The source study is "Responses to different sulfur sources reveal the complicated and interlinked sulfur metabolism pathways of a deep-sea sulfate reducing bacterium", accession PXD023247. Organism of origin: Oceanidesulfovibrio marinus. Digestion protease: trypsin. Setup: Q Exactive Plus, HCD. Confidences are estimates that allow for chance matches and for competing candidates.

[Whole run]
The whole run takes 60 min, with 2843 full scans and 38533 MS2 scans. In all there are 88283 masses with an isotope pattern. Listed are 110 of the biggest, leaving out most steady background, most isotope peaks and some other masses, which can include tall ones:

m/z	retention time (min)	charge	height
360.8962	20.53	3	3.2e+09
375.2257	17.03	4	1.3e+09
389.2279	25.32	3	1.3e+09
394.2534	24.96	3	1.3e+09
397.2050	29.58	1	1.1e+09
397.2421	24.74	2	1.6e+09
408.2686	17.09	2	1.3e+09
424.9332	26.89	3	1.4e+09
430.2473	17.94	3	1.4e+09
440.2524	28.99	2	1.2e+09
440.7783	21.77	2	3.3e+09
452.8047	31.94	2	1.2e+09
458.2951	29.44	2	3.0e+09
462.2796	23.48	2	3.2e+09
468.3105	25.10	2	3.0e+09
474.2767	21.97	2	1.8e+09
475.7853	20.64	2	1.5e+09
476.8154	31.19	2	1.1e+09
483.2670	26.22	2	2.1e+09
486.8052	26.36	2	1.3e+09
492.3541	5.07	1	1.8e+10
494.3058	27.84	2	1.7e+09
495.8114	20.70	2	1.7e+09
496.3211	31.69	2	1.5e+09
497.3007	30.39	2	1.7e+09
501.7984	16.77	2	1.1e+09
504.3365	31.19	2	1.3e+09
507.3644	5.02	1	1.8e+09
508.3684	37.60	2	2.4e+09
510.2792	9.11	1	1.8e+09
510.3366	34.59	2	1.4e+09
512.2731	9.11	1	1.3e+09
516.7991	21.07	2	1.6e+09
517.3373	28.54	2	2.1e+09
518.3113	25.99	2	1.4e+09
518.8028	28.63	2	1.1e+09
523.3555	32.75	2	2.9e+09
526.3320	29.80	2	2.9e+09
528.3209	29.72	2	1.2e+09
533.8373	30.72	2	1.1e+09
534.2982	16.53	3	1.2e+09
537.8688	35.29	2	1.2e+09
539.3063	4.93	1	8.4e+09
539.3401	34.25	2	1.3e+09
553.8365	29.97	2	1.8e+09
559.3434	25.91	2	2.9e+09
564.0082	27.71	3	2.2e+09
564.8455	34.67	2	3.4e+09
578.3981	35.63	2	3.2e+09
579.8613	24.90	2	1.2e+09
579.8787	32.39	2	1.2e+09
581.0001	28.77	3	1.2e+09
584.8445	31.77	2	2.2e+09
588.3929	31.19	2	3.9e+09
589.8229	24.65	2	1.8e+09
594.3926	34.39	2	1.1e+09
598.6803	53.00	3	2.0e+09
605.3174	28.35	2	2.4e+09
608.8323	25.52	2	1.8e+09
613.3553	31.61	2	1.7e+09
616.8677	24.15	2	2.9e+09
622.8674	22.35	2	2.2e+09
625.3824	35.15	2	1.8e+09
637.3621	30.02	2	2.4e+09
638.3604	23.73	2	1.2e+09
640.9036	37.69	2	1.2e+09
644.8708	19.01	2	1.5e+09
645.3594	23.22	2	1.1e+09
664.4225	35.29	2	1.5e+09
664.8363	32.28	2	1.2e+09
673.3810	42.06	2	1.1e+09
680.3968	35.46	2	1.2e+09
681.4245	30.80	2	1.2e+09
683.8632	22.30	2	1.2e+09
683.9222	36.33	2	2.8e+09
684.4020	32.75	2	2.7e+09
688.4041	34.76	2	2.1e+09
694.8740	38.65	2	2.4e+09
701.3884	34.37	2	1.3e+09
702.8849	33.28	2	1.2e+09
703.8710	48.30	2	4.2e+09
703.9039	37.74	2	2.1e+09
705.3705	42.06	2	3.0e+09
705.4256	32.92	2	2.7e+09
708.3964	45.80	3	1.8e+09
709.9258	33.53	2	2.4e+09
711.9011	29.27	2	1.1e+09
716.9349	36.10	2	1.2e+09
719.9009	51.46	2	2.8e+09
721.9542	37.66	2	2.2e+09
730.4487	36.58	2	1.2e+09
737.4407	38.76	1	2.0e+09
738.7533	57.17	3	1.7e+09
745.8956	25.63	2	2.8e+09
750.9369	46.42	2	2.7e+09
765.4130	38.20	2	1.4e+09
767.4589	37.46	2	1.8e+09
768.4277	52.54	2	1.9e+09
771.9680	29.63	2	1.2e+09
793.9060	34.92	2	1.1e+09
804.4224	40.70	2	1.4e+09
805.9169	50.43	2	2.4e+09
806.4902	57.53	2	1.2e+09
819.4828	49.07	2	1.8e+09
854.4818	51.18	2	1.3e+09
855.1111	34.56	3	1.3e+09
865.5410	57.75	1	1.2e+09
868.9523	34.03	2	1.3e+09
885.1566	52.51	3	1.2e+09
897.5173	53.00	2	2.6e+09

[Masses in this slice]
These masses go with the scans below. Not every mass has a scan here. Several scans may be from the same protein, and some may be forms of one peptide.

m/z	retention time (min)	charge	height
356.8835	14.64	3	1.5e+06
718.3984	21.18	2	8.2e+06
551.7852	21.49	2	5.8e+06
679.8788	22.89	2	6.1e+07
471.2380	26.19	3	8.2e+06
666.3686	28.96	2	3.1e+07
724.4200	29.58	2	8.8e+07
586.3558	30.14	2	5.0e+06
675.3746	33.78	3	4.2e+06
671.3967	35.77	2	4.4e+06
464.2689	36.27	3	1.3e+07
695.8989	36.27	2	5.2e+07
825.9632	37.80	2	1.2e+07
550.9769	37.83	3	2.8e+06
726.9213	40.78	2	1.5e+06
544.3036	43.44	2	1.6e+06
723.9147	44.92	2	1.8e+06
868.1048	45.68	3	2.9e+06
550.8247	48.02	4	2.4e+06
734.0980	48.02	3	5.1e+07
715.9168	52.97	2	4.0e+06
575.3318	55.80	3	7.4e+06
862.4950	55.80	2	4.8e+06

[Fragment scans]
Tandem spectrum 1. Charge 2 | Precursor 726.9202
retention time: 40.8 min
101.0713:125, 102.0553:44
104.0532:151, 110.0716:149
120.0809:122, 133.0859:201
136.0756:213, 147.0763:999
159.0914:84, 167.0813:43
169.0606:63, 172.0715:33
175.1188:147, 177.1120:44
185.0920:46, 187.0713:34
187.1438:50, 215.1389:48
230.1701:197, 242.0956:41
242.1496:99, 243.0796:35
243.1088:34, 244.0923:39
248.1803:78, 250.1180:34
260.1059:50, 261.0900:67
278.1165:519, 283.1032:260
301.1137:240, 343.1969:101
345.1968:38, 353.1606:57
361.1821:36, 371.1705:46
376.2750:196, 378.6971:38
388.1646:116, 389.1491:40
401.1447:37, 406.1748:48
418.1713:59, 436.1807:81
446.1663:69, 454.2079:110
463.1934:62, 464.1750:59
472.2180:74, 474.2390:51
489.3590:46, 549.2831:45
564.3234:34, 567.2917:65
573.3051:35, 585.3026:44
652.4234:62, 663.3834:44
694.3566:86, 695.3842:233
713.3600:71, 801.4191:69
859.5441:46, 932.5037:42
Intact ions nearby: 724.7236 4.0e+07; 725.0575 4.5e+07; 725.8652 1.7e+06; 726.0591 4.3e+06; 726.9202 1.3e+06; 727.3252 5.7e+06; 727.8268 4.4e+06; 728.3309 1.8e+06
Labelled peaks: [(136.0756, "imm(Y)"), (230.1701, "intact tag"), (345.1968, "b1"), (376.2750, "y1"), (474.2390, "b2"), (489.3590, "y2"), (573.3051, "b3"), (652.4234, "y3"), (801.4191, "b5")]
Leading candidate: [+229.1629]-DQ[+0.9840]VIDYIK[+229.1629] - moderate

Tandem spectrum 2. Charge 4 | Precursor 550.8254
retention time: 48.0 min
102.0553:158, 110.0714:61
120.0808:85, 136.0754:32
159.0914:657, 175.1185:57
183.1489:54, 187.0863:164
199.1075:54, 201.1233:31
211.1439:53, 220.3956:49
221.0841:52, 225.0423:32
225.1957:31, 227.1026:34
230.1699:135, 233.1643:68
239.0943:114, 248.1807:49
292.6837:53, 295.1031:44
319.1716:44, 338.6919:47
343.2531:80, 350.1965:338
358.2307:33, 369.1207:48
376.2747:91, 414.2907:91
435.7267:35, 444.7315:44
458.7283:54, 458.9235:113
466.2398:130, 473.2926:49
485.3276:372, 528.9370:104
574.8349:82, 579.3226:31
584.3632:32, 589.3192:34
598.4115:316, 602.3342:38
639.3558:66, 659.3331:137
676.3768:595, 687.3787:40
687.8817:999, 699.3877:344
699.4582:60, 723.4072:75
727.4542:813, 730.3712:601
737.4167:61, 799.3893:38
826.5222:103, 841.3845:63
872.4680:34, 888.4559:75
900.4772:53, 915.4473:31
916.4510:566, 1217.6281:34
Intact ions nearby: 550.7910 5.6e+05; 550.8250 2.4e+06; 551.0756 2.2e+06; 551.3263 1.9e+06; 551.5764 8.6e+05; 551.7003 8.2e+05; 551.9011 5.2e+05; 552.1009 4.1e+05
Labelled peaks: [(102.0553, "imm(E)"), (120.0808, "imm(F)"), (175.1185, "y1"), (183.1489, "internal PL-CO"), (199.1075, "internal PE-CO"), (211.1439, "internal PL"), (227.1026, "internal PE"), (230.1699, "intact tag"), (319.1716, "y3"), (338.6919, "y6++"), (343.2531, "b1"), (414.2907, "b2"), (458.9235, "y10+++"), (466.2398, "y4"), (473.2926, "internal K[+229.1629]D"), (485.3276, "b3"), (574.8349, "y8++"), (579.3226, "y5"), (584.3632, "internal PEK[+229.1629]"), (598.4115, "b4"), (602.3342, "internal EK[+229.1629]D"), (639.3558, "y9++"), (676.3768, "y6"), (687.8817, "y10++"), (699.3877, "internal PEK[+229.1629]D"), (699.4582, "a5"), (727.4542, "b5"), (737.4167, "y11++"), (826.5222, "b6")]
Leading candidate: [+229.1629]-IAALEVPEK[+229.1629]DPLFGSR - very strong

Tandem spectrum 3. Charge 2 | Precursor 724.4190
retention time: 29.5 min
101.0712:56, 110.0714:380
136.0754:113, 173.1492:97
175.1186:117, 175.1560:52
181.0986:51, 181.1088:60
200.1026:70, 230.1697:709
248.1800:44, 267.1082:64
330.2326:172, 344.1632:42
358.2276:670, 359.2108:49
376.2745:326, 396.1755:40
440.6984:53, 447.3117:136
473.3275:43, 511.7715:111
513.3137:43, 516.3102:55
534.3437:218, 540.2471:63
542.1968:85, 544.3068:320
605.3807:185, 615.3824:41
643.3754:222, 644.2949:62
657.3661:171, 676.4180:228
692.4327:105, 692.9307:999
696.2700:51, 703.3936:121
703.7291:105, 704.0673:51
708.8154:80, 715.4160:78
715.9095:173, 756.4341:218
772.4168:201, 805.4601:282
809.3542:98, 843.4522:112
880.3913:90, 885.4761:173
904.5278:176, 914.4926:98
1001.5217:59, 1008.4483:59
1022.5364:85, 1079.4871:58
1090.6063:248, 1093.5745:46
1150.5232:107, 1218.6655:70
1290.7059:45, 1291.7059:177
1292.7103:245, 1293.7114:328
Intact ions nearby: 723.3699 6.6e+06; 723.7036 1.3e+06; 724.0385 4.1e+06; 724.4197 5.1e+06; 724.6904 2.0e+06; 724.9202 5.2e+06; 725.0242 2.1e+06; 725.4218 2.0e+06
Labelled peaks: [(101.0712, "imm(Q)"), (230.1697, "intact tag"), (330.2326, "a1"), (358.2276, "b1"), (376.2745, "y1"), (447.3117, "y2"), (516.3102, "a2"), (534.3437, "y3"), (544.3068, "b2"), (605.3807, "y4"), (615.3824, "a3"), (643.3754, "b3"), (676.4180, "y5"), (715.4160, "p-H2O++"), (715.9095, "p-NH3++"), (772.4168, "b4"), (805.4601, "y6"), (843.4522, "b5"), (904.5278, "y7"), (914.4926, "b6"), (1001.5217, "b7"), (1090.6063, "y8")]
Leading candidate: [+229.1629]-QWVEAASAK[+229.1629] - very strong

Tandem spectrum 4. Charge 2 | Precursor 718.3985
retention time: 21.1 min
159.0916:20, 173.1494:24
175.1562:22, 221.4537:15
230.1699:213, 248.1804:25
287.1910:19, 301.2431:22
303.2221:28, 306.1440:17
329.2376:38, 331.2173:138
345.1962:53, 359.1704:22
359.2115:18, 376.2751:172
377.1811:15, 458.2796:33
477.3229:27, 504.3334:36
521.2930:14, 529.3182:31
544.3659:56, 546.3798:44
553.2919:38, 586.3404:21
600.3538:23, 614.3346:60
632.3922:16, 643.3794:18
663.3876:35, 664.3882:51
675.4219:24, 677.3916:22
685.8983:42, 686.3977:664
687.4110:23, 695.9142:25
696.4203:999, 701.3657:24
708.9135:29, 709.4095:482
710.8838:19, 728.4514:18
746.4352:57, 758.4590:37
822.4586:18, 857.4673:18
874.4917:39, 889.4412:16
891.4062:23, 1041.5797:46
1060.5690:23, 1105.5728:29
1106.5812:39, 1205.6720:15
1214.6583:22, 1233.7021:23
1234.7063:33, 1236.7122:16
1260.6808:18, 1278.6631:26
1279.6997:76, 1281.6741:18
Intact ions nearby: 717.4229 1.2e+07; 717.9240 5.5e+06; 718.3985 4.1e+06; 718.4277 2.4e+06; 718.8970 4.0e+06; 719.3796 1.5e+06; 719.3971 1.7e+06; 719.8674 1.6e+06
Labelled peaks: [(230.1699, "intact tag"), (303.2221, "a1"), (331.2173, "b1"), (376.2751, "y1"), (521.2930, "y8-CH4SO++"), (546.3798, "y3"), (553.2919, "y8++"), (586.3404, "a4"), (614.3346, "b4"), (675.4219, "y4"), (686.3977, "p-CH4SO++"), (758.4590, "y5-CH4SO"), (822.4586, "y5"), (1041.5797, "y8-CH4SO"), (1105.5728, "y8"), (1106.5812, "y8 13C")]
Leading candidate: [+229.1629]-TPADM[+15.9949]EGLK[+229.1629] - strong

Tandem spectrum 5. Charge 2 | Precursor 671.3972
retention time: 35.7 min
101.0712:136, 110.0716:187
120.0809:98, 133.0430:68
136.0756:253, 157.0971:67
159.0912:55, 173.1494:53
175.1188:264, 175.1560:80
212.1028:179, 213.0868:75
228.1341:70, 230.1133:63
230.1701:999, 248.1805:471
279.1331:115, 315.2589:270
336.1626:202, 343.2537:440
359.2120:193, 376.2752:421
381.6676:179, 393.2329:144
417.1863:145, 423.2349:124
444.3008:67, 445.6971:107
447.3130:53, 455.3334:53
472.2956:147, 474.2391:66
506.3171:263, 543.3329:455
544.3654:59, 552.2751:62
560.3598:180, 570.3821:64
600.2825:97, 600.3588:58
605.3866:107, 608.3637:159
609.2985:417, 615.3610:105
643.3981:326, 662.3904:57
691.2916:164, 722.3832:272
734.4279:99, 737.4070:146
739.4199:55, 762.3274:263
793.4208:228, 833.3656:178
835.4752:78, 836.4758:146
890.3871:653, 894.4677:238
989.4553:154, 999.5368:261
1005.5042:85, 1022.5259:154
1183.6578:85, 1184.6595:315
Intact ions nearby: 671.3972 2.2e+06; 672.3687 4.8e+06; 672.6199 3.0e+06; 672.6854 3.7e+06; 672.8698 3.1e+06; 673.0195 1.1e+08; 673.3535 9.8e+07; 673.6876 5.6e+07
Labelled peaks: [(136.0756, "imm(Y)"), (230.1701, "intact tag"), (315.2589, "a1"), (343.2537, "b1"), (376.2752, "y1"), (506.3171, "b2"), (605.3866, "b3"), (608.3637, "y3"), (662.3904, "p-H2O++"), (734.4279, "b4"), (737.4070, "y4"), (835.4752, "b5"), (836.4758, "y5"), (999.5368, "y6")]
Leading candidate: [+229.1629]-IYVETMK[+229.1629] - very strong

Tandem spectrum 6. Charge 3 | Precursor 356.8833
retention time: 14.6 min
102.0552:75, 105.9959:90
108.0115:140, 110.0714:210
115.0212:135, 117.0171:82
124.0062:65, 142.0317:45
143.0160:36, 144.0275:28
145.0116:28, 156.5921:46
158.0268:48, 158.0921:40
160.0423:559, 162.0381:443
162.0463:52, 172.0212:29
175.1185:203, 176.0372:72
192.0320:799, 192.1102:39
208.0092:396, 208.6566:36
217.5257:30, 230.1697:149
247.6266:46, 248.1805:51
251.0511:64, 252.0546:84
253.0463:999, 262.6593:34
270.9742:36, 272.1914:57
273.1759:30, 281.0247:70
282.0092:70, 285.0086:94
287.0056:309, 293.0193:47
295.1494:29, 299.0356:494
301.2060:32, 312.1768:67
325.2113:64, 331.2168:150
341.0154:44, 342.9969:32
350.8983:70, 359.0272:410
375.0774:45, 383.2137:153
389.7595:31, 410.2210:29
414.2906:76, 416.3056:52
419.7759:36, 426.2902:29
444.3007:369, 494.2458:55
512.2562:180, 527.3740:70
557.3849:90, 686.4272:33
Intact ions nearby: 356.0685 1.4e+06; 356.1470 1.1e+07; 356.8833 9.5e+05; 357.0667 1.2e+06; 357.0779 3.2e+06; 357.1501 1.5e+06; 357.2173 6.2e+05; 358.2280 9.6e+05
Labelled peaks: [(102.0552, "imm(E)"), (110.0714, "imm(H)"), (156.5921, "y2++"), (158.0921, "y1-NH3"), (175.1185, "y1"), (192.1102, "y3++"), (230.1697, "intact tag"), (247.6266, "y4-H2O++"), (295.1494, "y2-NH3"), (312.1768, "y2"), (331.2168, "b1"), (383.2137, "y3"), (416.3056, "a2"), (426.2902, "b2-H2O"), (444.3007, "b2"), (494.2458, "y4-H2O"), (512.2562, "y4"), (557.3849, "b3"), (686.4272, "b4")]
Leading candidate: [+229.1629]-TIIEAHR - very strong

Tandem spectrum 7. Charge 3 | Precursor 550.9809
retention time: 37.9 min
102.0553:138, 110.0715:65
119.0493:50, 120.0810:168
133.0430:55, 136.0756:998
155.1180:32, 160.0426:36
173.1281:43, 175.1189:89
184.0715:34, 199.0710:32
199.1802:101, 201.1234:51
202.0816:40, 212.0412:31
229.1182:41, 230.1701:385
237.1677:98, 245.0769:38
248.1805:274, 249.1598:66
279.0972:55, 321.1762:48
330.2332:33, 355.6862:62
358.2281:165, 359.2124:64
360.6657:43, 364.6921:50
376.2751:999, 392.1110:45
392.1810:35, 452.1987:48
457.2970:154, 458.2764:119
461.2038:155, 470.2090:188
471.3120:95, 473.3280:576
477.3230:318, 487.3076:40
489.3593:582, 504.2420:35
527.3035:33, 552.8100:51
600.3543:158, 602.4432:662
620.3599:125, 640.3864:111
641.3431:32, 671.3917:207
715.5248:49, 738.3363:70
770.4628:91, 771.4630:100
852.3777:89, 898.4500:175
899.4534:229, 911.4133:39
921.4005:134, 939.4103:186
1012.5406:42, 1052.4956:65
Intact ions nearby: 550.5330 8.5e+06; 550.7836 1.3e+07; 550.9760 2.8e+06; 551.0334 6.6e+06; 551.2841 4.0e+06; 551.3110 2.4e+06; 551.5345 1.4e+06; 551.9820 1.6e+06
Labelled peaks: [(136.0756, "imm(Y)"), (230.1701, "intact tag"), (330.2332, "a1"), (358.2281, "b1"), (376.2751, "y1"), (392.1810, "internal YDL"), (457.2970, "b2"), (477.3230, "y2"), (620.3599, "b3"), (640.3864, "y3"), (898.4500, "b5")]
Leading candidate: [+229.1629]-QVYYDLYTK[+229.1629] - strong

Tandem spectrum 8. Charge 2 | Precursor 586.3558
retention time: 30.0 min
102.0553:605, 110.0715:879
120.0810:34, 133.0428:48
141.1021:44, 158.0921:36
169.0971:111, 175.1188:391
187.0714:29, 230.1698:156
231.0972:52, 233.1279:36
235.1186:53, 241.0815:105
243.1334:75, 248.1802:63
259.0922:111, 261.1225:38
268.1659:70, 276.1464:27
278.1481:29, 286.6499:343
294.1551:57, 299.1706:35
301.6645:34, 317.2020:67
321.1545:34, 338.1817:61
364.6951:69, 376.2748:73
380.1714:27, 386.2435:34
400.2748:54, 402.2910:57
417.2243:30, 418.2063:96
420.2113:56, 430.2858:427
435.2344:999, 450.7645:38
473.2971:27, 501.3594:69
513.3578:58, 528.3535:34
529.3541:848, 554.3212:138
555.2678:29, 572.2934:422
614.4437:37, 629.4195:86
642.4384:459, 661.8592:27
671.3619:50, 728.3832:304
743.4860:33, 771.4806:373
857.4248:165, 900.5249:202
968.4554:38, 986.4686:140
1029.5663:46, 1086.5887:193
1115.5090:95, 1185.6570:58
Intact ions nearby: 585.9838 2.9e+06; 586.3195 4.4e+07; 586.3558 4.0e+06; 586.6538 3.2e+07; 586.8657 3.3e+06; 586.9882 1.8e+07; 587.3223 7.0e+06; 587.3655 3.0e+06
Labelled peaks: none
Leading candidate: unknown
Seems to contain ions of: [+229.1629]-SLVLEEEGVHPYR (3+), giving y1 175.1188, y2 338.1817, b2 430.2858, y3 435.2344, b3 529.3541, y4 572.2934, b4 642.4384, y5 671.3619, y6 728.3832, b5 771.4806, y7 857.4248, b6 900.5249, y8 986.4686, b7 1029.5663, b8 1086.5887, y9 1115.5090, b9 1185.6570

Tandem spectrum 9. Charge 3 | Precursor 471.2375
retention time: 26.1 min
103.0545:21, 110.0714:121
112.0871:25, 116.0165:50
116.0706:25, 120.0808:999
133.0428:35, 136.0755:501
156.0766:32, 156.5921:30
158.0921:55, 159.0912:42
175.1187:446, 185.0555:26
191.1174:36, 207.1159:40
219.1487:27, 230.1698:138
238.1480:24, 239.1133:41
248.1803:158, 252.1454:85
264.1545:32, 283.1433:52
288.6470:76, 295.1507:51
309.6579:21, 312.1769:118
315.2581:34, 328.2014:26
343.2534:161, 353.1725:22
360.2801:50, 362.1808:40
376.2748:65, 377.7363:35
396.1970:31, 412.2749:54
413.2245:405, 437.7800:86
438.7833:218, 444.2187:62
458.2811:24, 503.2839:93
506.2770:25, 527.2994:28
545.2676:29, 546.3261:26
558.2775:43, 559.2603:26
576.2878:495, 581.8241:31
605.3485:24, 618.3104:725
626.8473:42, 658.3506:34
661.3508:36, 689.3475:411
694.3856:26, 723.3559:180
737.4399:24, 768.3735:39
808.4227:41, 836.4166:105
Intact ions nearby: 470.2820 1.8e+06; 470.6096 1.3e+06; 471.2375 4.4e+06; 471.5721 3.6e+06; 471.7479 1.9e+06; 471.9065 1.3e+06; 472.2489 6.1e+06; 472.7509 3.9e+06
Labelled peaks: [(110.0714, "imm(H)"), (112.0871, "imm(R-NH3)"), (120.0808, "imm(F)"), (133.0428, "imm(C(cam))"), (136.0755, "imm(Y)"), (156.5921, "y2++"), (158.0921, "y1-NH3"), (175.1187, "y1"), (207.1159, "y3++"), (230.1698, "intact tag"), (239.1133, "internal TH"), (288.6470, "y4++"), (295.1507, "y2-NH3"), (312.1769, "y2"), (315.2581, "a1"), (343.2534, "b1"), (353.1725, "y5-H2O++"), (362.1808, "y5++"), (396.1970, "y3-NH3"), (413.2245, "y3"), (503.2839, "b2"), (558.2775, "y4-H2O"), (559.2603, "y4-NH3"), (576.2878, "y4"), (618.3104, "b3"), (661.3508, "a4"), (689.3475, "b4"), (723.3559, "y5"), (808.4227, "a5"), (836.4166, "b5")]
Leading candidate: [+229.1629]-IC[+57.0215]DAFYTHR - very strong

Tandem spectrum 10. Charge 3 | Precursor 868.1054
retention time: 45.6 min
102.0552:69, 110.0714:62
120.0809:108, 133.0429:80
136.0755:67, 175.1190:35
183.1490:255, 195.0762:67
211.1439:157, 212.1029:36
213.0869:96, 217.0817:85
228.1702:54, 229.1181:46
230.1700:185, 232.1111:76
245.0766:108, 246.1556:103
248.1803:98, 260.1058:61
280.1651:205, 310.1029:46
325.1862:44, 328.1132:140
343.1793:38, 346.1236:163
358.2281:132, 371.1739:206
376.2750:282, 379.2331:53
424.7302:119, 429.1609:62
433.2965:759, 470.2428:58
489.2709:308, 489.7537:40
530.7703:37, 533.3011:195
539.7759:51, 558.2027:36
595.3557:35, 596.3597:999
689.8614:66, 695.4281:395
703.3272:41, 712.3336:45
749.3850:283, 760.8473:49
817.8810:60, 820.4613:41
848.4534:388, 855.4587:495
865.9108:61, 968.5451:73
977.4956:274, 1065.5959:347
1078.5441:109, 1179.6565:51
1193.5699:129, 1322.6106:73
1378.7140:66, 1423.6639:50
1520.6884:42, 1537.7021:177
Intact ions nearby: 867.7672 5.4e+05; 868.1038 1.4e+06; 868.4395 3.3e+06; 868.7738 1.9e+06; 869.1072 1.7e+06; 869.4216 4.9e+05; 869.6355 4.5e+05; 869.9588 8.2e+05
Labelled peaks: [(102.0552, "imm(E)"), (133.0429, "imm(C(cam))"), (136.0755, "imm(Y)"), (183.1490, "internal PL-CO"), (211.1439, "internal PL"), (212.1029, "internal NP"), (217.0817, "internal TD"), (229.1181, "internal VE"), (230.1700, "intact tag"), (232.1111, "internal C[+57.0215]V-CO"), (245.0766, "internal DE"), (260.1058, "internal C[+57.0215]V"), (325.1862, "internal NPL"), (328.1132, "internal ETD-H2O"), (346.1236, "internal ETD"), (358.2281, "b1"), (371.1739, "internal PLC[+57.0215]"), (376.2750, "y1"), (433.2965, "y2"), (470.2428, "internal PLC[+57.0215]V"), (489.2709, "b2"), (533.3011, "y7++"), (596.3597, "y3"), (695.4281, "y4"), (749.3850, "b4"), (820.4613, "a5"), (848.4534, "b5"), (855.4587, "y5"), (968.5451, "y6"), (977.4956, "b6"), (1065.5959, "y7"), (1078.5441, "b7"), (1193.5699, "b8"), (1322.6106, "b9"), (1423.6639, "b10"), (1520.6884, "b11-NH3"), (1537.7021, "b11")]
Leading candidate: [+229.1629]-QMPYVETDETNPLC[+57.0215]VYGK[+229.1629] - very strong

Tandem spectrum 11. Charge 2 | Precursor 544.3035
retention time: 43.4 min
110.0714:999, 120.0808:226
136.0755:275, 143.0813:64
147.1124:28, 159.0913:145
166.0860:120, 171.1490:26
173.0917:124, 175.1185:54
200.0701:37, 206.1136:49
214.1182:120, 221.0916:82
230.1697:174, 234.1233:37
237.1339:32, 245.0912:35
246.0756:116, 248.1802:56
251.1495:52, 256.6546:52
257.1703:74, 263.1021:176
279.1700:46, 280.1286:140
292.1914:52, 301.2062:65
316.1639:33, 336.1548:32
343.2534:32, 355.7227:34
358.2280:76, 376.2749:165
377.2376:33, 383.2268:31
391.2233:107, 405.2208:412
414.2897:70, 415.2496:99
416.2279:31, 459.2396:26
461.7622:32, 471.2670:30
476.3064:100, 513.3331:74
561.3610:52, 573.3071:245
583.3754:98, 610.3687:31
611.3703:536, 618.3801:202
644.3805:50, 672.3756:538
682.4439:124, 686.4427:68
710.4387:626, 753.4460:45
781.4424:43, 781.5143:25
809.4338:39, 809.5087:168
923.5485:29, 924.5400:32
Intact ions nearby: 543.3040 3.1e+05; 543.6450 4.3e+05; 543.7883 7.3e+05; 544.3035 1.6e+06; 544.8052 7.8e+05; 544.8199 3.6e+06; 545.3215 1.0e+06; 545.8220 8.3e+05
Labelled peaks: [(110.0714, "imm(H)"), (120.0808, "imm(F)"), (166.0860, "y1"), (230.1697, "intact tag"), (279.1700, "y2"), (405.2208, "b5++"), (416.2279, "y3"), (461.7622, "b6++"), (573.3071, "b3"), (644.3805, "a4"), (672.3756, "b4"), (781.4424, "a5"), (809.4338, "b5")]
Leading candidate: [+229.1629]-DVEVHLF - moderate

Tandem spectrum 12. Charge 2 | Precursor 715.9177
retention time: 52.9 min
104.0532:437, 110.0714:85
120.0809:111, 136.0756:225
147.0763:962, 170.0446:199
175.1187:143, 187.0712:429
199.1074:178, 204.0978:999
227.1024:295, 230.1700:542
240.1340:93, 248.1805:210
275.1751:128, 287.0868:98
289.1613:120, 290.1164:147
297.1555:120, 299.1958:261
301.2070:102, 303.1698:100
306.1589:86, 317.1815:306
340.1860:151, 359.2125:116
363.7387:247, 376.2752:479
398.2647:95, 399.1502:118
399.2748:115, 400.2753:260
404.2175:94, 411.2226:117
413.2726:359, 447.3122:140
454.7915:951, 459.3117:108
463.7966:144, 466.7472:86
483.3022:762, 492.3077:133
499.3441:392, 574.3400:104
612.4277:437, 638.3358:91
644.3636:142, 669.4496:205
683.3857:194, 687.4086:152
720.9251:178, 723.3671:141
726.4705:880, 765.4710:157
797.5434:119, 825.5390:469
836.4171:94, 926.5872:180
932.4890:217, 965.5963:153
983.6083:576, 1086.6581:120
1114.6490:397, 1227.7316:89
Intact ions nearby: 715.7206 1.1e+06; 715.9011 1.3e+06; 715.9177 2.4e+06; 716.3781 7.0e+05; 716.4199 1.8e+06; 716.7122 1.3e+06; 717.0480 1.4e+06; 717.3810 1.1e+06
Labelled peaks: [(104.0532, "imm(M)"), (147.0763, "y1"), (187.0712, "y2-NH3"), (204.0978, "y2"), (230.1700, "intact tag"), (290.1164, "internal TGM"), (301.2070, "b1"), (317.1815, "y3"), (400.2753, "b2"), (499.3441, "b3"), (612.4277, "b4"), (669.4496, "b5"), (726.4705, "b6"), (797.5434, "a7"), (825.5390, "b7"), (926.5872, "b8"), (932.4890, "y10"), (965.5963, "b9-H2O"), (983.6083, "b9"), (1086.6581, "a10"), (1114.6490, "b10"), (1227.7316, "b11")]
Leading candidate: [+229.1629]-AVVLGGVTGMLGQ - very strong

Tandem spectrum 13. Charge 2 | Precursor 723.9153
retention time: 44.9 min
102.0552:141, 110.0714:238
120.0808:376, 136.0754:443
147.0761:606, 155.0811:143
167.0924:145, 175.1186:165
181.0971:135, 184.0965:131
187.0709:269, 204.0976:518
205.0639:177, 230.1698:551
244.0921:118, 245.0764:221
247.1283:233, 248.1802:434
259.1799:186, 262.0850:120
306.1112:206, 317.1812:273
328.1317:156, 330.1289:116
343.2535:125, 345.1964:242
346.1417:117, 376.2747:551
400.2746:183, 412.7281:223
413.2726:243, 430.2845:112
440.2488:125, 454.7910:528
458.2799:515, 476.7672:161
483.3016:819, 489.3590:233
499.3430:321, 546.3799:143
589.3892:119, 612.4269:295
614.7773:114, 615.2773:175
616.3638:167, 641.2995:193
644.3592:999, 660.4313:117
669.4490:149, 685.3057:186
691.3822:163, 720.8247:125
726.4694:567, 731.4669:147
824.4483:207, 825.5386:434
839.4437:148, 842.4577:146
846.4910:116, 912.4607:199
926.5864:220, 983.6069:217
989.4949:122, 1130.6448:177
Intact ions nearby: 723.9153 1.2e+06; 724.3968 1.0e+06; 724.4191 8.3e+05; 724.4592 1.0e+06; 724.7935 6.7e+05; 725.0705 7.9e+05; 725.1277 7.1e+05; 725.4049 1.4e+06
Against scan 12, the neutral mass is about 16.00 Da heavier. Shared peaks include that scan's b5, b6, b7, b8, b9, y1, y2 and y3. Moved by the same mass: scan 12's b10 to 1130.6448.
Labelled peaks: [(147.0761, "y1"), (187.0709, "y2-NH3"), (204.0976, "y2"), (230.1698, "intact tag"), (306.1112, "internal TGM[+15.9949]"), (317.1812, "y3"), (400.2746, "b2"), (499.3430, "b3"), (612.4269, "b4"), (669.4490, "b5"), (726.4694, "b6"), (825.5386, "b7"), (926.5864, "b8"), (983.6069, "b9"), (1130.6448, "b10")]
Leading candidate: [+229.1629]-AVVLGGVTGM[+15.9949]LGQ - very strong

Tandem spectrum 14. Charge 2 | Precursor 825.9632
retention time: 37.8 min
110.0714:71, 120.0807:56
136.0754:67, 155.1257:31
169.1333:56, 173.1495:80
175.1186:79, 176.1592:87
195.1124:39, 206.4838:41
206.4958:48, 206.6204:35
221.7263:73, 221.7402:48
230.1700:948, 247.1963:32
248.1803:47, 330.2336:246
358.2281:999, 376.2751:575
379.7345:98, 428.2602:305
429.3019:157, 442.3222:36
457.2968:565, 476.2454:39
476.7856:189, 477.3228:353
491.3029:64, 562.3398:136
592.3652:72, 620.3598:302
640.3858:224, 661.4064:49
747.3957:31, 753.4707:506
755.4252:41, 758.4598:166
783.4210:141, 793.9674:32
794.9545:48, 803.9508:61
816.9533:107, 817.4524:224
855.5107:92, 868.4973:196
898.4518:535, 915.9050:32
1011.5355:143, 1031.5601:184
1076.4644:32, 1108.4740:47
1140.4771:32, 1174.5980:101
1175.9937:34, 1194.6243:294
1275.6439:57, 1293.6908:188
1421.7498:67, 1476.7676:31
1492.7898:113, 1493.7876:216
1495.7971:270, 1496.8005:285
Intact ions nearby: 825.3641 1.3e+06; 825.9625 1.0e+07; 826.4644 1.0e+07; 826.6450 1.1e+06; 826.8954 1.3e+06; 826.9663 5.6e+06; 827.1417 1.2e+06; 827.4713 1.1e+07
Same neutral mass as scan 7, in a different charge state and at about the same time. Recurring here: scan 7's b1, b2, b3, b5, y1, y2 and y3.
Labelled peaks: [(136.0754, "imm(Y)"), (230.1700, "intact tag"), (330.2336, "a1"), (358.2281, "b1"), (376.2751, "y1"), (429.3019, "a2"), (457.2968, "b2"), (477.3228, "y2"), (592.3652, "a3"), (620.3598, "b3"), (640.3858, "y3"), (753.4707, "y4"), (755.4252, "a4"), (783.4210, "b4"), (816.9533, "p-H2O++"), (817.4524, "p-NH3++"), (868.4973, "y5"), (898.4518, "b5"), (1011.5355, "b6"), (1031.5601, "y6"), (1174.5980, "b7"), (1194.6243, "y7"), (1275.6439, "b8"), (1293.6908, "y8")]
Leading candidate: [+229.1629]-QVYYDLYTK[+229.1629] - very strong

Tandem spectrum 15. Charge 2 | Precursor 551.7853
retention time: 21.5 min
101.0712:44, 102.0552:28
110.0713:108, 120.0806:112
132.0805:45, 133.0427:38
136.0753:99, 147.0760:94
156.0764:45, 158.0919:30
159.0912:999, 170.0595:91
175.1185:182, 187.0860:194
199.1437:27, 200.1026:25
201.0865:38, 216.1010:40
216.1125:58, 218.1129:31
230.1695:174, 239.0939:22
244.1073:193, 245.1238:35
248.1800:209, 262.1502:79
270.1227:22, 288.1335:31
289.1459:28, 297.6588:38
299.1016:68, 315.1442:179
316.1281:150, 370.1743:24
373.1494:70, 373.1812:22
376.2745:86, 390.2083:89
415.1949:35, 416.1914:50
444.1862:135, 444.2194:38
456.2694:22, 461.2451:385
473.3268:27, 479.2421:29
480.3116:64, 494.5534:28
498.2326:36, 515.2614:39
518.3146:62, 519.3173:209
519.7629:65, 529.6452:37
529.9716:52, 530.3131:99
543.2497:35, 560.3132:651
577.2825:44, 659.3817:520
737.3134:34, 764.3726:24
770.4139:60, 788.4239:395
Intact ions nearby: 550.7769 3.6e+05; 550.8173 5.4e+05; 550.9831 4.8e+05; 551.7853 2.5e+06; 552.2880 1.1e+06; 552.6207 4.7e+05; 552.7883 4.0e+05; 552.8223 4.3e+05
Labelled peaks: [(101.0712, "a2"), (102.0552, "imm(E)"), (158.0919, "y1-NH3"), (159.0912, "imm(W)"), (175.1185, "y1"), (199.1437, "internal VV"), (200.1026, "internal AQ"), (216.1125, "internal GW-CO"), (244.1073, "internal GW"), (245.1238, "y2-NH3"), (262.1502, "y2"), (288.1335, "internal WE-CO"), (315.1442, "b3"), (316.1281, "internal WE"), (373.1494, "internal GWE"), (373.1812, "y3-NH3"), (390.2083, "y3"), (415.1949, "internal WEV"), (416.1914, "a4"), (444.1862, "b4"), (444.2194, "y4-NH3"), (461.2451, "y4"), (479.2421, "y8-NH3++"), (515.2614, "a5"), (543.2497, "b5"), (560.3132, "y5"), (659.3817, "y6"), (770.4139, "y7-H2O"), (788.4239, "y7")]
Leading candidate: AGWEVVAQSR - very strong

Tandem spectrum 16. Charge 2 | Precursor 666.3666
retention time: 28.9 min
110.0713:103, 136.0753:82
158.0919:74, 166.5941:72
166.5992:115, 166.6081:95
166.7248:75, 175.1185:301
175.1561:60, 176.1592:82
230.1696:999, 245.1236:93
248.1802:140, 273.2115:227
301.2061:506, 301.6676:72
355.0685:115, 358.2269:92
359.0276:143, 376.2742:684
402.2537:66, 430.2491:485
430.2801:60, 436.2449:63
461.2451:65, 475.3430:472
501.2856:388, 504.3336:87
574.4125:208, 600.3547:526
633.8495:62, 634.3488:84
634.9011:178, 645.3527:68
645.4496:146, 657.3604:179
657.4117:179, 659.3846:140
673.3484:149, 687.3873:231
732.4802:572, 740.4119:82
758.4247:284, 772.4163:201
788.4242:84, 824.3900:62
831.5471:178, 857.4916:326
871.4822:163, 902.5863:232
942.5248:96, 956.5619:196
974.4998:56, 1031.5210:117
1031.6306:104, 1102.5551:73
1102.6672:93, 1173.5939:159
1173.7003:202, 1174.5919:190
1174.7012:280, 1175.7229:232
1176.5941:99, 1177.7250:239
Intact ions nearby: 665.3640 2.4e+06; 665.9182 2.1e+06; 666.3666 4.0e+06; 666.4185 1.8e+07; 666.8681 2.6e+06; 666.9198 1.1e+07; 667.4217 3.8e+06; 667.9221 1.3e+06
Compared with scan 15, the neutral mass is about 229.16 Da heavier. The peaks in common include scan 15's y1, y4, y6 and y7. Moved by the same mass: that scan's b4 to 673.3484, b5 to 772.4163.
Labelled peaks: [(158.0919, "y1-NH3"), (175.1185, "y1"), (230.1696, "intact tag"), (245.1236, "y2-NH3"), (273.2115, "a1"), (301.2061, "b1"), (358.2269, "b2"), (461.2451, "y4"), (645.3527, "a4"), (657.3604, "p-H2O++"), (659.3846, "y6"), (673.3484, "b4"), (772.4163, "b5"), (788.4242, "y7"), (871.4822, "b6"), (942.5248, "b7"), (974.4998, "y8"), (1031.5210, "y9")]
Leading candidate: [+229.1629]-AGWEVVAQSR - very strong
Apparently also in the isolation window: [+229.1629]-AEAVSAVVK[+229.1629] (2+), giving y1 376.2742, b2 430.2491, y2 475.3430, b3 501.2856, y3 574.4125, b4 600.3547, y4 645.4496, b5 687.3873, y5 732.4802, b6 758.4247, y6 831.5471, b7 857.4916, y7 902.5863, b8 956.5619, y8 1031.6306

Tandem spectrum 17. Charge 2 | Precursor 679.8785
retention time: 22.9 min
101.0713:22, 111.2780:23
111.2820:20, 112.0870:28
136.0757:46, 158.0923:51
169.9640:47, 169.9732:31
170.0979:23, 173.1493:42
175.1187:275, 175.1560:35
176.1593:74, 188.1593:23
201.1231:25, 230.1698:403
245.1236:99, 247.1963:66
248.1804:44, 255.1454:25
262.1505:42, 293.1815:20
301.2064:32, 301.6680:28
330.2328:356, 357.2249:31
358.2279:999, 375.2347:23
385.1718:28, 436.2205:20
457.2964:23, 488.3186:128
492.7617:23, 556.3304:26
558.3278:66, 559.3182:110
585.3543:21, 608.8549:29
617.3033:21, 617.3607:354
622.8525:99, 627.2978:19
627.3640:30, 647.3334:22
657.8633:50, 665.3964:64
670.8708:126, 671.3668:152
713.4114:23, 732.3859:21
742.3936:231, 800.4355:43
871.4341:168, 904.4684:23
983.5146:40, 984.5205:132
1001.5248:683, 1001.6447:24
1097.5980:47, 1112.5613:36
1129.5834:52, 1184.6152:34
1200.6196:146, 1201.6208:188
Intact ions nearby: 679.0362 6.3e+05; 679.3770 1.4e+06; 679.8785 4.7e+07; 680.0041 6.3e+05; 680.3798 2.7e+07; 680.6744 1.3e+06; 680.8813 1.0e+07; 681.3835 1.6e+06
Labelled peaks: [(101.0713, "imm(Q)"), (112.0870, "imm(R-NH3)"), (158.0923, "y1-NH3"), (175.1187, "y1"), (201.1231, "internal IS"), (230.1698, "intact tag"), (245.1236, "y2-NH3"), (262.1505, "y2"), (330.2328, "a1"), (357.2249, "y3-H2O"), (358.2279, "b1"), (375.2347, "y3"), (385.1718, "internal PTAD"), (488.3186, "y4"), (556.3304, "b3"), (617.3607, "y5"), (627.2978, "internal PTADEI"), (627.3640, "b4"), (670.8708, "p-H2O++"), (671.3668, "p-NH3++"), (732.3859, "y6"), (742.3936, "b5"), (871.4341, "b6"), (904.4684, "y8"), (983.5146, "y9-H2O"), (984.5205, "b7"), (1001.5248, "y9"), (1097.5980, "b8")]
Leading candidate: [+229.1629]-QPTADEIISR - very strong

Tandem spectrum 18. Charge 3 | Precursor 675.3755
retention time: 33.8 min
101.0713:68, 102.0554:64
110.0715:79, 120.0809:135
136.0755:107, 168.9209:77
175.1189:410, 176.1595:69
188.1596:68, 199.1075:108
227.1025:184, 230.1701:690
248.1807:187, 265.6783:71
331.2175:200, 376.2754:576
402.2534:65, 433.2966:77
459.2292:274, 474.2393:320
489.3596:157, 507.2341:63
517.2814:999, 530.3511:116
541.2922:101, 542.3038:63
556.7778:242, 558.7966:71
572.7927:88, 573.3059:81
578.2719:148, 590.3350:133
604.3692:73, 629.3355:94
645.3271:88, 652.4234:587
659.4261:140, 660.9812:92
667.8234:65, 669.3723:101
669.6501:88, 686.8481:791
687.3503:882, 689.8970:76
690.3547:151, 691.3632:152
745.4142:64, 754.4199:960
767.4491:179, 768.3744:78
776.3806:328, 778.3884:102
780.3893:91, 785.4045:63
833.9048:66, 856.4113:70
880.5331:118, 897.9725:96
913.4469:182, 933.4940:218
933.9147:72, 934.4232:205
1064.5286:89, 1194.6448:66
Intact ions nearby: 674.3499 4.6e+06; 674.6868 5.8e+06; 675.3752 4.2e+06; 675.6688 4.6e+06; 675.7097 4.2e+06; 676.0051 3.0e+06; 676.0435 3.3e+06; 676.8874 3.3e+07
Labelled peaks: [(101.0713, "imm(Q)"), (102.0554, "imm(E)"), (136.0755, "imm(Y)"), (230.1701, "intact tag"), (331.2175, "b1"), (376.2754, "y1"), (402.2534, "b2"), (459.2292, "b6++"), (489.3596, "y2"), (517.2814, "b3"), (572.7927, "b8++"), (629.3355, "b9++"), (652.4234, "y3"), (669.3723, "p-H2O+++"), (686.8481, "b10++"), (687.3503, "b10++ 13C"), (689.8970, "y9++"), (745.4142, "y10-H2O++"), (754.4199, "y10++"), (767.4491, "y4"), (768.3744, "b11++"), (785.4045, "b5-NH3"), (880.5331, "y5")]
Leading candidate: [+229.1629]-TADERDQVIDYIK[+229.1629] - very strong

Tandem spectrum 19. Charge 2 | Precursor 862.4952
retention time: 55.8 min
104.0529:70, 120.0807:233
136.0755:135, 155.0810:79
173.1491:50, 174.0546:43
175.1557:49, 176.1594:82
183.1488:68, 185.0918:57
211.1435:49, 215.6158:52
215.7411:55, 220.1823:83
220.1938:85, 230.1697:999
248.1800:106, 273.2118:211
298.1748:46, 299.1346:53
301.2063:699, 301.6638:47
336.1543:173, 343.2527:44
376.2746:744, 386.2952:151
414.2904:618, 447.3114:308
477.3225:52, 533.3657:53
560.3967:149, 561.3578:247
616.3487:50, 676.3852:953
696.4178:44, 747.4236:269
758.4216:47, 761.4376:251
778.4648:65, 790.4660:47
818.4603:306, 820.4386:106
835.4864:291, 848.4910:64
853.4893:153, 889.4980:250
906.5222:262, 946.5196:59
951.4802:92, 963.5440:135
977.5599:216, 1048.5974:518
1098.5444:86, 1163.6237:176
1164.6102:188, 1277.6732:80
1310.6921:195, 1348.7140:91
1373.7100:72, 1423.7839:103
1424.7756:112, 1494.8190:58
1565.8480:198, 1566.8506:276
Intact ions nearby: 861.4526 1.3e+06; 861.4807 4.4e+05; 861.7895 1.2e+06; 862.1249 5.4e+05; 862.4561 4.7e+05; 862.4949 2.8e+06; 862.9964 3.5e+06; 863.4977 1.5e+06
Labelled peaks: [(120.0807, "imm(F)"), (230.1697, "intact tag"), (273.2118, "a1"), (301.2063, "b1"), (376.2746, "y1"), (386.2952, "a2"), (414.2904, "b2"), (447.3114, "y2"), (533.3657, "a3"), (560.3967, "y3"), (561.3578, "b3"), (676.3852, "b4"), (747.4236, "b5"), (761.4376, "y4-NH3"), (778.4648, "y4"), (790.4660, "a6"), (818.4603, "b6"), (835.4864, "y5"), (853.4893, "p-H2O++"), (889.4980, "b7"), (906.5222, "y6"), (946.5196, "b8"), (977.5599, "y7"), (1048.5974, "y8"), (1163.6237, "y9"), (1277.6732, "b10"), (1310.6921, "y10"), (1348.7140, "b11"), (1423.7839, "y11"), (1424.7756, "y11 13C")]
Leading candidate: [+229.1629]-ALFDAAAGW[+31.9898]LAK[+229.1629] - strong

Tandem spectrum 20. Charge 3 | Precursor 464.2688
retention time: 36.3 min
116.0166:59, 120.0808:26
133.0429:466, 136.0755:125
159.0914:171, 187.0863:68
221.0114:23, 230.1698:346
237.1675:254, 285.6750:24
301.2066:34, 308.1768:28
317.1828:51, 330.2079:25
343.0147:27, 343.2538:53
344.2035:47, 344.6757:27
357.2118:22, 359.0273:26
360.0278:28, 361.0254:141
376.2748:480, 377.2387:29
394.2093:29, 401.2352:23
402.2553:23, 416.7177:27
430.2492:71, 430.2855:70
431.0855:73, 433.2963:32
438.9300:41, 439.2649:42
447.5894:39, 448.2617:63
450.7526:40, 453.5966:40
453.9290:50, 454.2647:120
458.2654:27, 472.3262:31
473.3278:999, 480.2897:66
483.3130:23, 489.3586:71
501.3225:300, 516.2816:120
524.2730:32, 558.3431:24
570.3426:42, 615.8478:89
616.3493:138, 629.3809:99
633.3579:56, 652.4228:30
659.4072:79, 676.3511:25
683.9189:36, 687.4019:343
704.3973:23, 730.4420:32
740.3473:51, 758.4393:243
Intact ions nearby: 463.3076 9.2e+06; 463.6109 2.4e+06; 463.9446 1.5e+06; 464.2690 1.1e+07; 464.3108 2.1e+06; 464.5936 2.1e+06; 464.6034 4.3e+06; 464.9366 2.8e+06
Labelled peaks: [(133.0429, "imm(C(cam))"), (159.0914, "imm(W)"), (230.1698, "intact tag"), (237.1675, "y2++"), (317.1828, "y3++"), (343.2538, "b1"), (376.2748, "y1"), (430.2855, "b2"), (458.2654, "p-H2O+++"), (473.3278, "y2"), (483.3130, "b3-H2O"), (501.3225, "b3"), (633.3579, "y3"), (659.4072, "a4"), (687.4019, "b4"), (704.3973, "y4"), (730.4420, "a5"), (758.4393, "b5")]
Leading candidate: [+229.1629]-LSAWAC[+57.0215]PK[+229.1629] - very strong

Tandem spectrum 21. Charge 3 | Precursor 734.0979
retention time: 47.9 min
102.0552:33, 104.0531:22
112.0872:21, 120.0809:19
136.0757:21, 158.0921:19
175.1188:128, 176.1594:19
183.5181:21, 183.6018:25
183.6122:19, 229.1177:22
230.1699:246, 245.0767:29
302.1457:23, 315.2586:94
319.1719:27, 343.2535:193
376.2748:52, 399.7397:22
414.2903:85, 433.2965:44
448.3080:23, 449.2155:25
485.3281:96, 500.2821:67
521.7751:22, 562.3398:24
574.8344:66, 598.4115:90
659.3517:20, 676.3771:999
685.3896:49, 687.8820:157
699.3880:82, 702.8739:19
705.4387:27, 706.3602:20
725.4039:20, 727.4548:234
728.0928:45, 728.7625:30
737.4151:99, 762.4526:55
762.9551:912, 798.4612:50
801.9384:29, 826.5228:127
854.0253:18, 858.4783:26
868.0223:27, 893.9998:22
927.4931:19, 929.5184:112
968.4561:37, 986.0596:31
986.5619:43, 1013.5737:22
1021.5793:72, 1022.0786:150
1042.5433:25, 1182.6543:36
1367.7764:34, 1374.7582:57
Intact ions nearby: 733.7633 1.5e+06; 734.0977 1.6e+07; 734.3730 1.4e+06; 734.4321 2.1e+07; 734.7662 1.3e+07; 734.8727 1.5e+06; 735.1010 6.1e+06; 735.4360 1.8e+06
The same neutral mass as scan 2, at another charge and at about the same time. Recurring here: that scan's b5, b6, y1, y3, y6, y8++, y10++ and y11++.
Labelled peaks: [(102.0552, "imm(E)"), (112.0872, "imm(R-NH3)"), (120.0809, "imm(F)"), (158.0921, "y1-NH3"), (175.1188, "y1"), (229.1177, "internal EV"), (230.1699, "intact tag"), (302.1457, "y3-NH3"), (315.2586, "a1"), (319.1719, "y3"), (343.2535, "b1"), (414.2903, "b2"), (449.2155, "y4-NH3"), (485.3281, "b3"), (574.8344, "y8++"), (598.4115, "b4"), (659.3517, "y6-NH3"), (676.3771, "y6"), (687.8820, "y10++"), (699.3880, "internal PEK[+229.1629]D"), (705.4387, "b9++"), (727.4548, "b5"), (728.0928, "p-H2O+++"), (737.4151, "y11++"), (762.9551, "b10++"), (801.9384, "y12++"), (826.5228, "b6"), (858.4783, "y13++"), (868.0223, "b12++"), (893.9998, "y14++"), (929.5184, "y15++"), (1374.7582, "y10")]
Leading candidate: [+229.1629]-IAALEVPEK[+229.1629]DPLFGSR - very strong

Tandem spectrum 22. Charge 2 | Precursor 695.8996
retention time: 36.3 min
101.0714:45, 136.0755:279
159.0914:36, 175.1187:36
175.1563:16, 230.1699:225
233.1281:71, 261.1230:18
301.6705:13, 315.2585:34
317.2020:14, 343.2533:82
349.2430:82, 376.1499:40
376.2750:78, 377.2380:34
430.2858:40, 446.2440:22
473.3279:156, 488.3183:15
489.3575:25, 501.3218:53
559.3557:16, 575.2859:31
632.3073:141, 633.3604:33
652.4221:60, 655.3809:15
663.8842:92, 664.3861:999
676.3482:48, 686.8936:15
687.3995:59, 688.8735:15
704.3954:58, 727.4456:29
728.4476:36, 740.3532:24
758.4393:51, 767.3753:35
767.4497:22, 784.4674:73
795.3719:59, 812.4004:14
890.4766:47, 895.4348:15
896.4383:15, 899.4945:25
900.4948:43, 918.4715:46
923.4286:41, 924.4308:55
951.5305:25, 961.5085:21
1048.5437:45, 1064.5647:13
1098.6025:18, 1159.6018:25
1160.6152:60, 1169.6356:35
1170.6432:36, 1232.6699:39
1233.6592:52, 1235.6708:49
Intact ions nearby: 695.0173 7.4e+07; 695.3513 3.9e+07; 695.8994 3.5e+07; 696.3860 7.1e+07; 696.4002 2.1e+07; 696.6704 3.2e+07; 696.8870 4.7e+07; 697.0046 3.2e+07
The same neutral mass as scan 20, at another charge and at about the same time. Recurring here: scan 20's b2, b3, b4, b5, y1, y2, y3 and y4.
Labelled peaks: [(159.0914, "imm(W)"), (230.1699, "intact tag"), (315.2585, "a1"), (343.2533, "b1"), (376.2750, "y1"), (430.2858, "b2"), (473.3279, "y2"), (501.3218, "b3"), (633.3604, "y3"), (686.8936, "p-H2O++"), (687.3995, "b4"), (704.3954, "y4"), (758.4393, "b5"), (890.4766, "y5"), (918.4715, "b6"), (961.5085, "y6"), (1048.5437, "y7")]
Leading candidate: [+229.1629]-LSAWAC[+57.0215]PK[+229.1629] - very strong
Apparently also in the isolation window: [+229.1629]-SEEGYQPYDGPAALSLR (3+), giving y1 175.1187, b2 446.2440, y4 488.3183, y5 559.3557, b3 575.2859, b4 632.3073, y7 727.4456, y8 784.4674, b5 795.3719, y9 899.4945, b6 923.4286, y11 1159.6018

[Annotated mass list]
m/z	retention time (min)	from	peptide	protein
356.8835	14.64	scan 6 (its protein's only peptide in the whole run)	[+229.1629]-TIIEAHR	Uncharacterized protein (A0A6P1ZNH0) (rests on one peptide)
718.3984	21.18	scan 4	[+229.1629]-TPADM[+15.9949]EGLK[+229.1629]	DctP family TRAP transporter solute-binding subunit (A0ABX6NGM1)
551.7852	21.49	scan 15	AGWEVVAQSR	rfbD
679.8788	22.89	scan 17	[+229.1629]-QPTADEIISR	N-acetyltransferase domain-containing protein (A0ABX6NA78)
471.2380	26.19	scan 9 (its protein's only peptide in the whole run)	[+229.1629]-IC[+57.0215]DAFYTHR	diguanylate cyclase (A0A6P1ZFY3) (rests on one peptide)
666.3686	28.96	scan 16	[+229.1629]-AGWEVVAQSR	rfbD
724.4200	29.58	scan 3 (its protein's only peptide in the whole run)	[+229.1629]-QWVEAASAK[+229.1629]	Winged helix-turn-helix domain-containing protein (A0ABX6NAY9) (rests on one peptide)
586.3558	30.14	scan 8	unknown	-
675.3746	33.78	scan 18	[+229.1629]-TADERDQVIDYIK[+229.1629]	Uncharacterized protein (A0A6P1ZM83)
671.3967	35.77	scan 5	[+229.1629]-IYVETMK[+229.1629]	DctP family TRAP transporter solute-binding subunit (A0ABX6NGM1)
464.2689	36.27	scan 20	[+229.1629]-LSAWAC[+57.0215]PK[+229.1629]	GyrI-like domain-containing protein (A0ABX6NKB6)
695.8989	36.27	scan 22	[+229.1629]-LSAWAC[+57.0215]PK[+229.1629]	GyrI-like domain-containing protein (A0ABX6NKB6)
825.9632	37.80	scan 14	[+229.1629]-QVYYDLYTK[+229.1629]	GyrI-like domain-containing protein (A0ABX6NKB6)
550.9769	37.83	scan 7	[+229.1629]-QVYYDLYTK[+229.1629]	GyrI-like domain-containing protein (A0ABX6NKB6)
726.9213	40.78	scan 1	[+229.1629]-DQ[+0.9840]VIDYIK[+229.1629] (uncertain)	Uncharacterized protein (A0A6P1ZM83), if the peptide is right
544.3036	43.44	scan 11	[+229.1629]-DVEVHLF (uncertain)	Uncharacterized protein (A0A6P1ZM83), if the peptide is right
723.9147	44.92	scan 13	[+229.1629]-AVVLGGVTGM[+15.9949]LGQ	rfbD
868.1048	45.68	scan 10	[+229.1629]-QMPYVETDETNPLC[+57.0215]VYGK[+229.1629]	rfbD
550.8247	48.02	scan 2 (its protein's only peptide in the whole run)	[+229.1629]-IAALEVPEK[+229.1629]DPLFGSR	Cupin type-1 domain-containing protein (A0A6P1ZKG4) (rests on one peptide)
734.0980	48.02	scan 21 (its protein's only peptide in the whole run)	[+229.1629]-IAALEVPEK[+229.1629]DPLFGSR	Cupin type-1 domain-containing protein (A0A6P1ZKG4) (rests on one peptide)
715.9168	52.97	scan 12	[+229.1629]-AVVLGGVTGMLGQ	rfbD
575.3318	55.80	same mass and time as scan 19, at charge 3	[+229.1629]-ALFDAAAGW[+31.9898]LAK[+229.1629]	N-acetyltransferase domain-containing protein (A0ABX6NA78)
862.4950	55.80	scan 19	[+229.1629]-ALFDAAAGW[+31.9898]LAK[+229.1629]	N-acetyltransferase domain-containing protein (A0ABX6NA78)

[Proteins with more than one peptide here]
- Scans 4 and 5: 2 peptides of DctP family TRAP transporter solute-binding subunit (E8L03_07295, A0ABX6NGM1). These scans cover residues 157-165 and 173-179 of its 324 residues.
- Scans 7, 14, 20 and 22: 2 peptides of GyrI-like domain-containing protein (E8L03_16795, A0ABX6NKB6). These scans cover residues 32-39 and 106-114 of its 153 residues.
- Scans 10, 12, 13, 15 and 16: 3 peptides of dTDP-4-dehydrorhamnose reductase (rfbD, A0A6P1ZIN2). These scans cover residues 10-22, 31-40 and 118-135 of its 293 residues.
- Scans 17 and 19: 2 peptides of N-acetyltransferase domain-containing protein (E8L03_00510, A0ABX6NA78). These scans cover residues 105-116 and 205-214 of its 379 residues.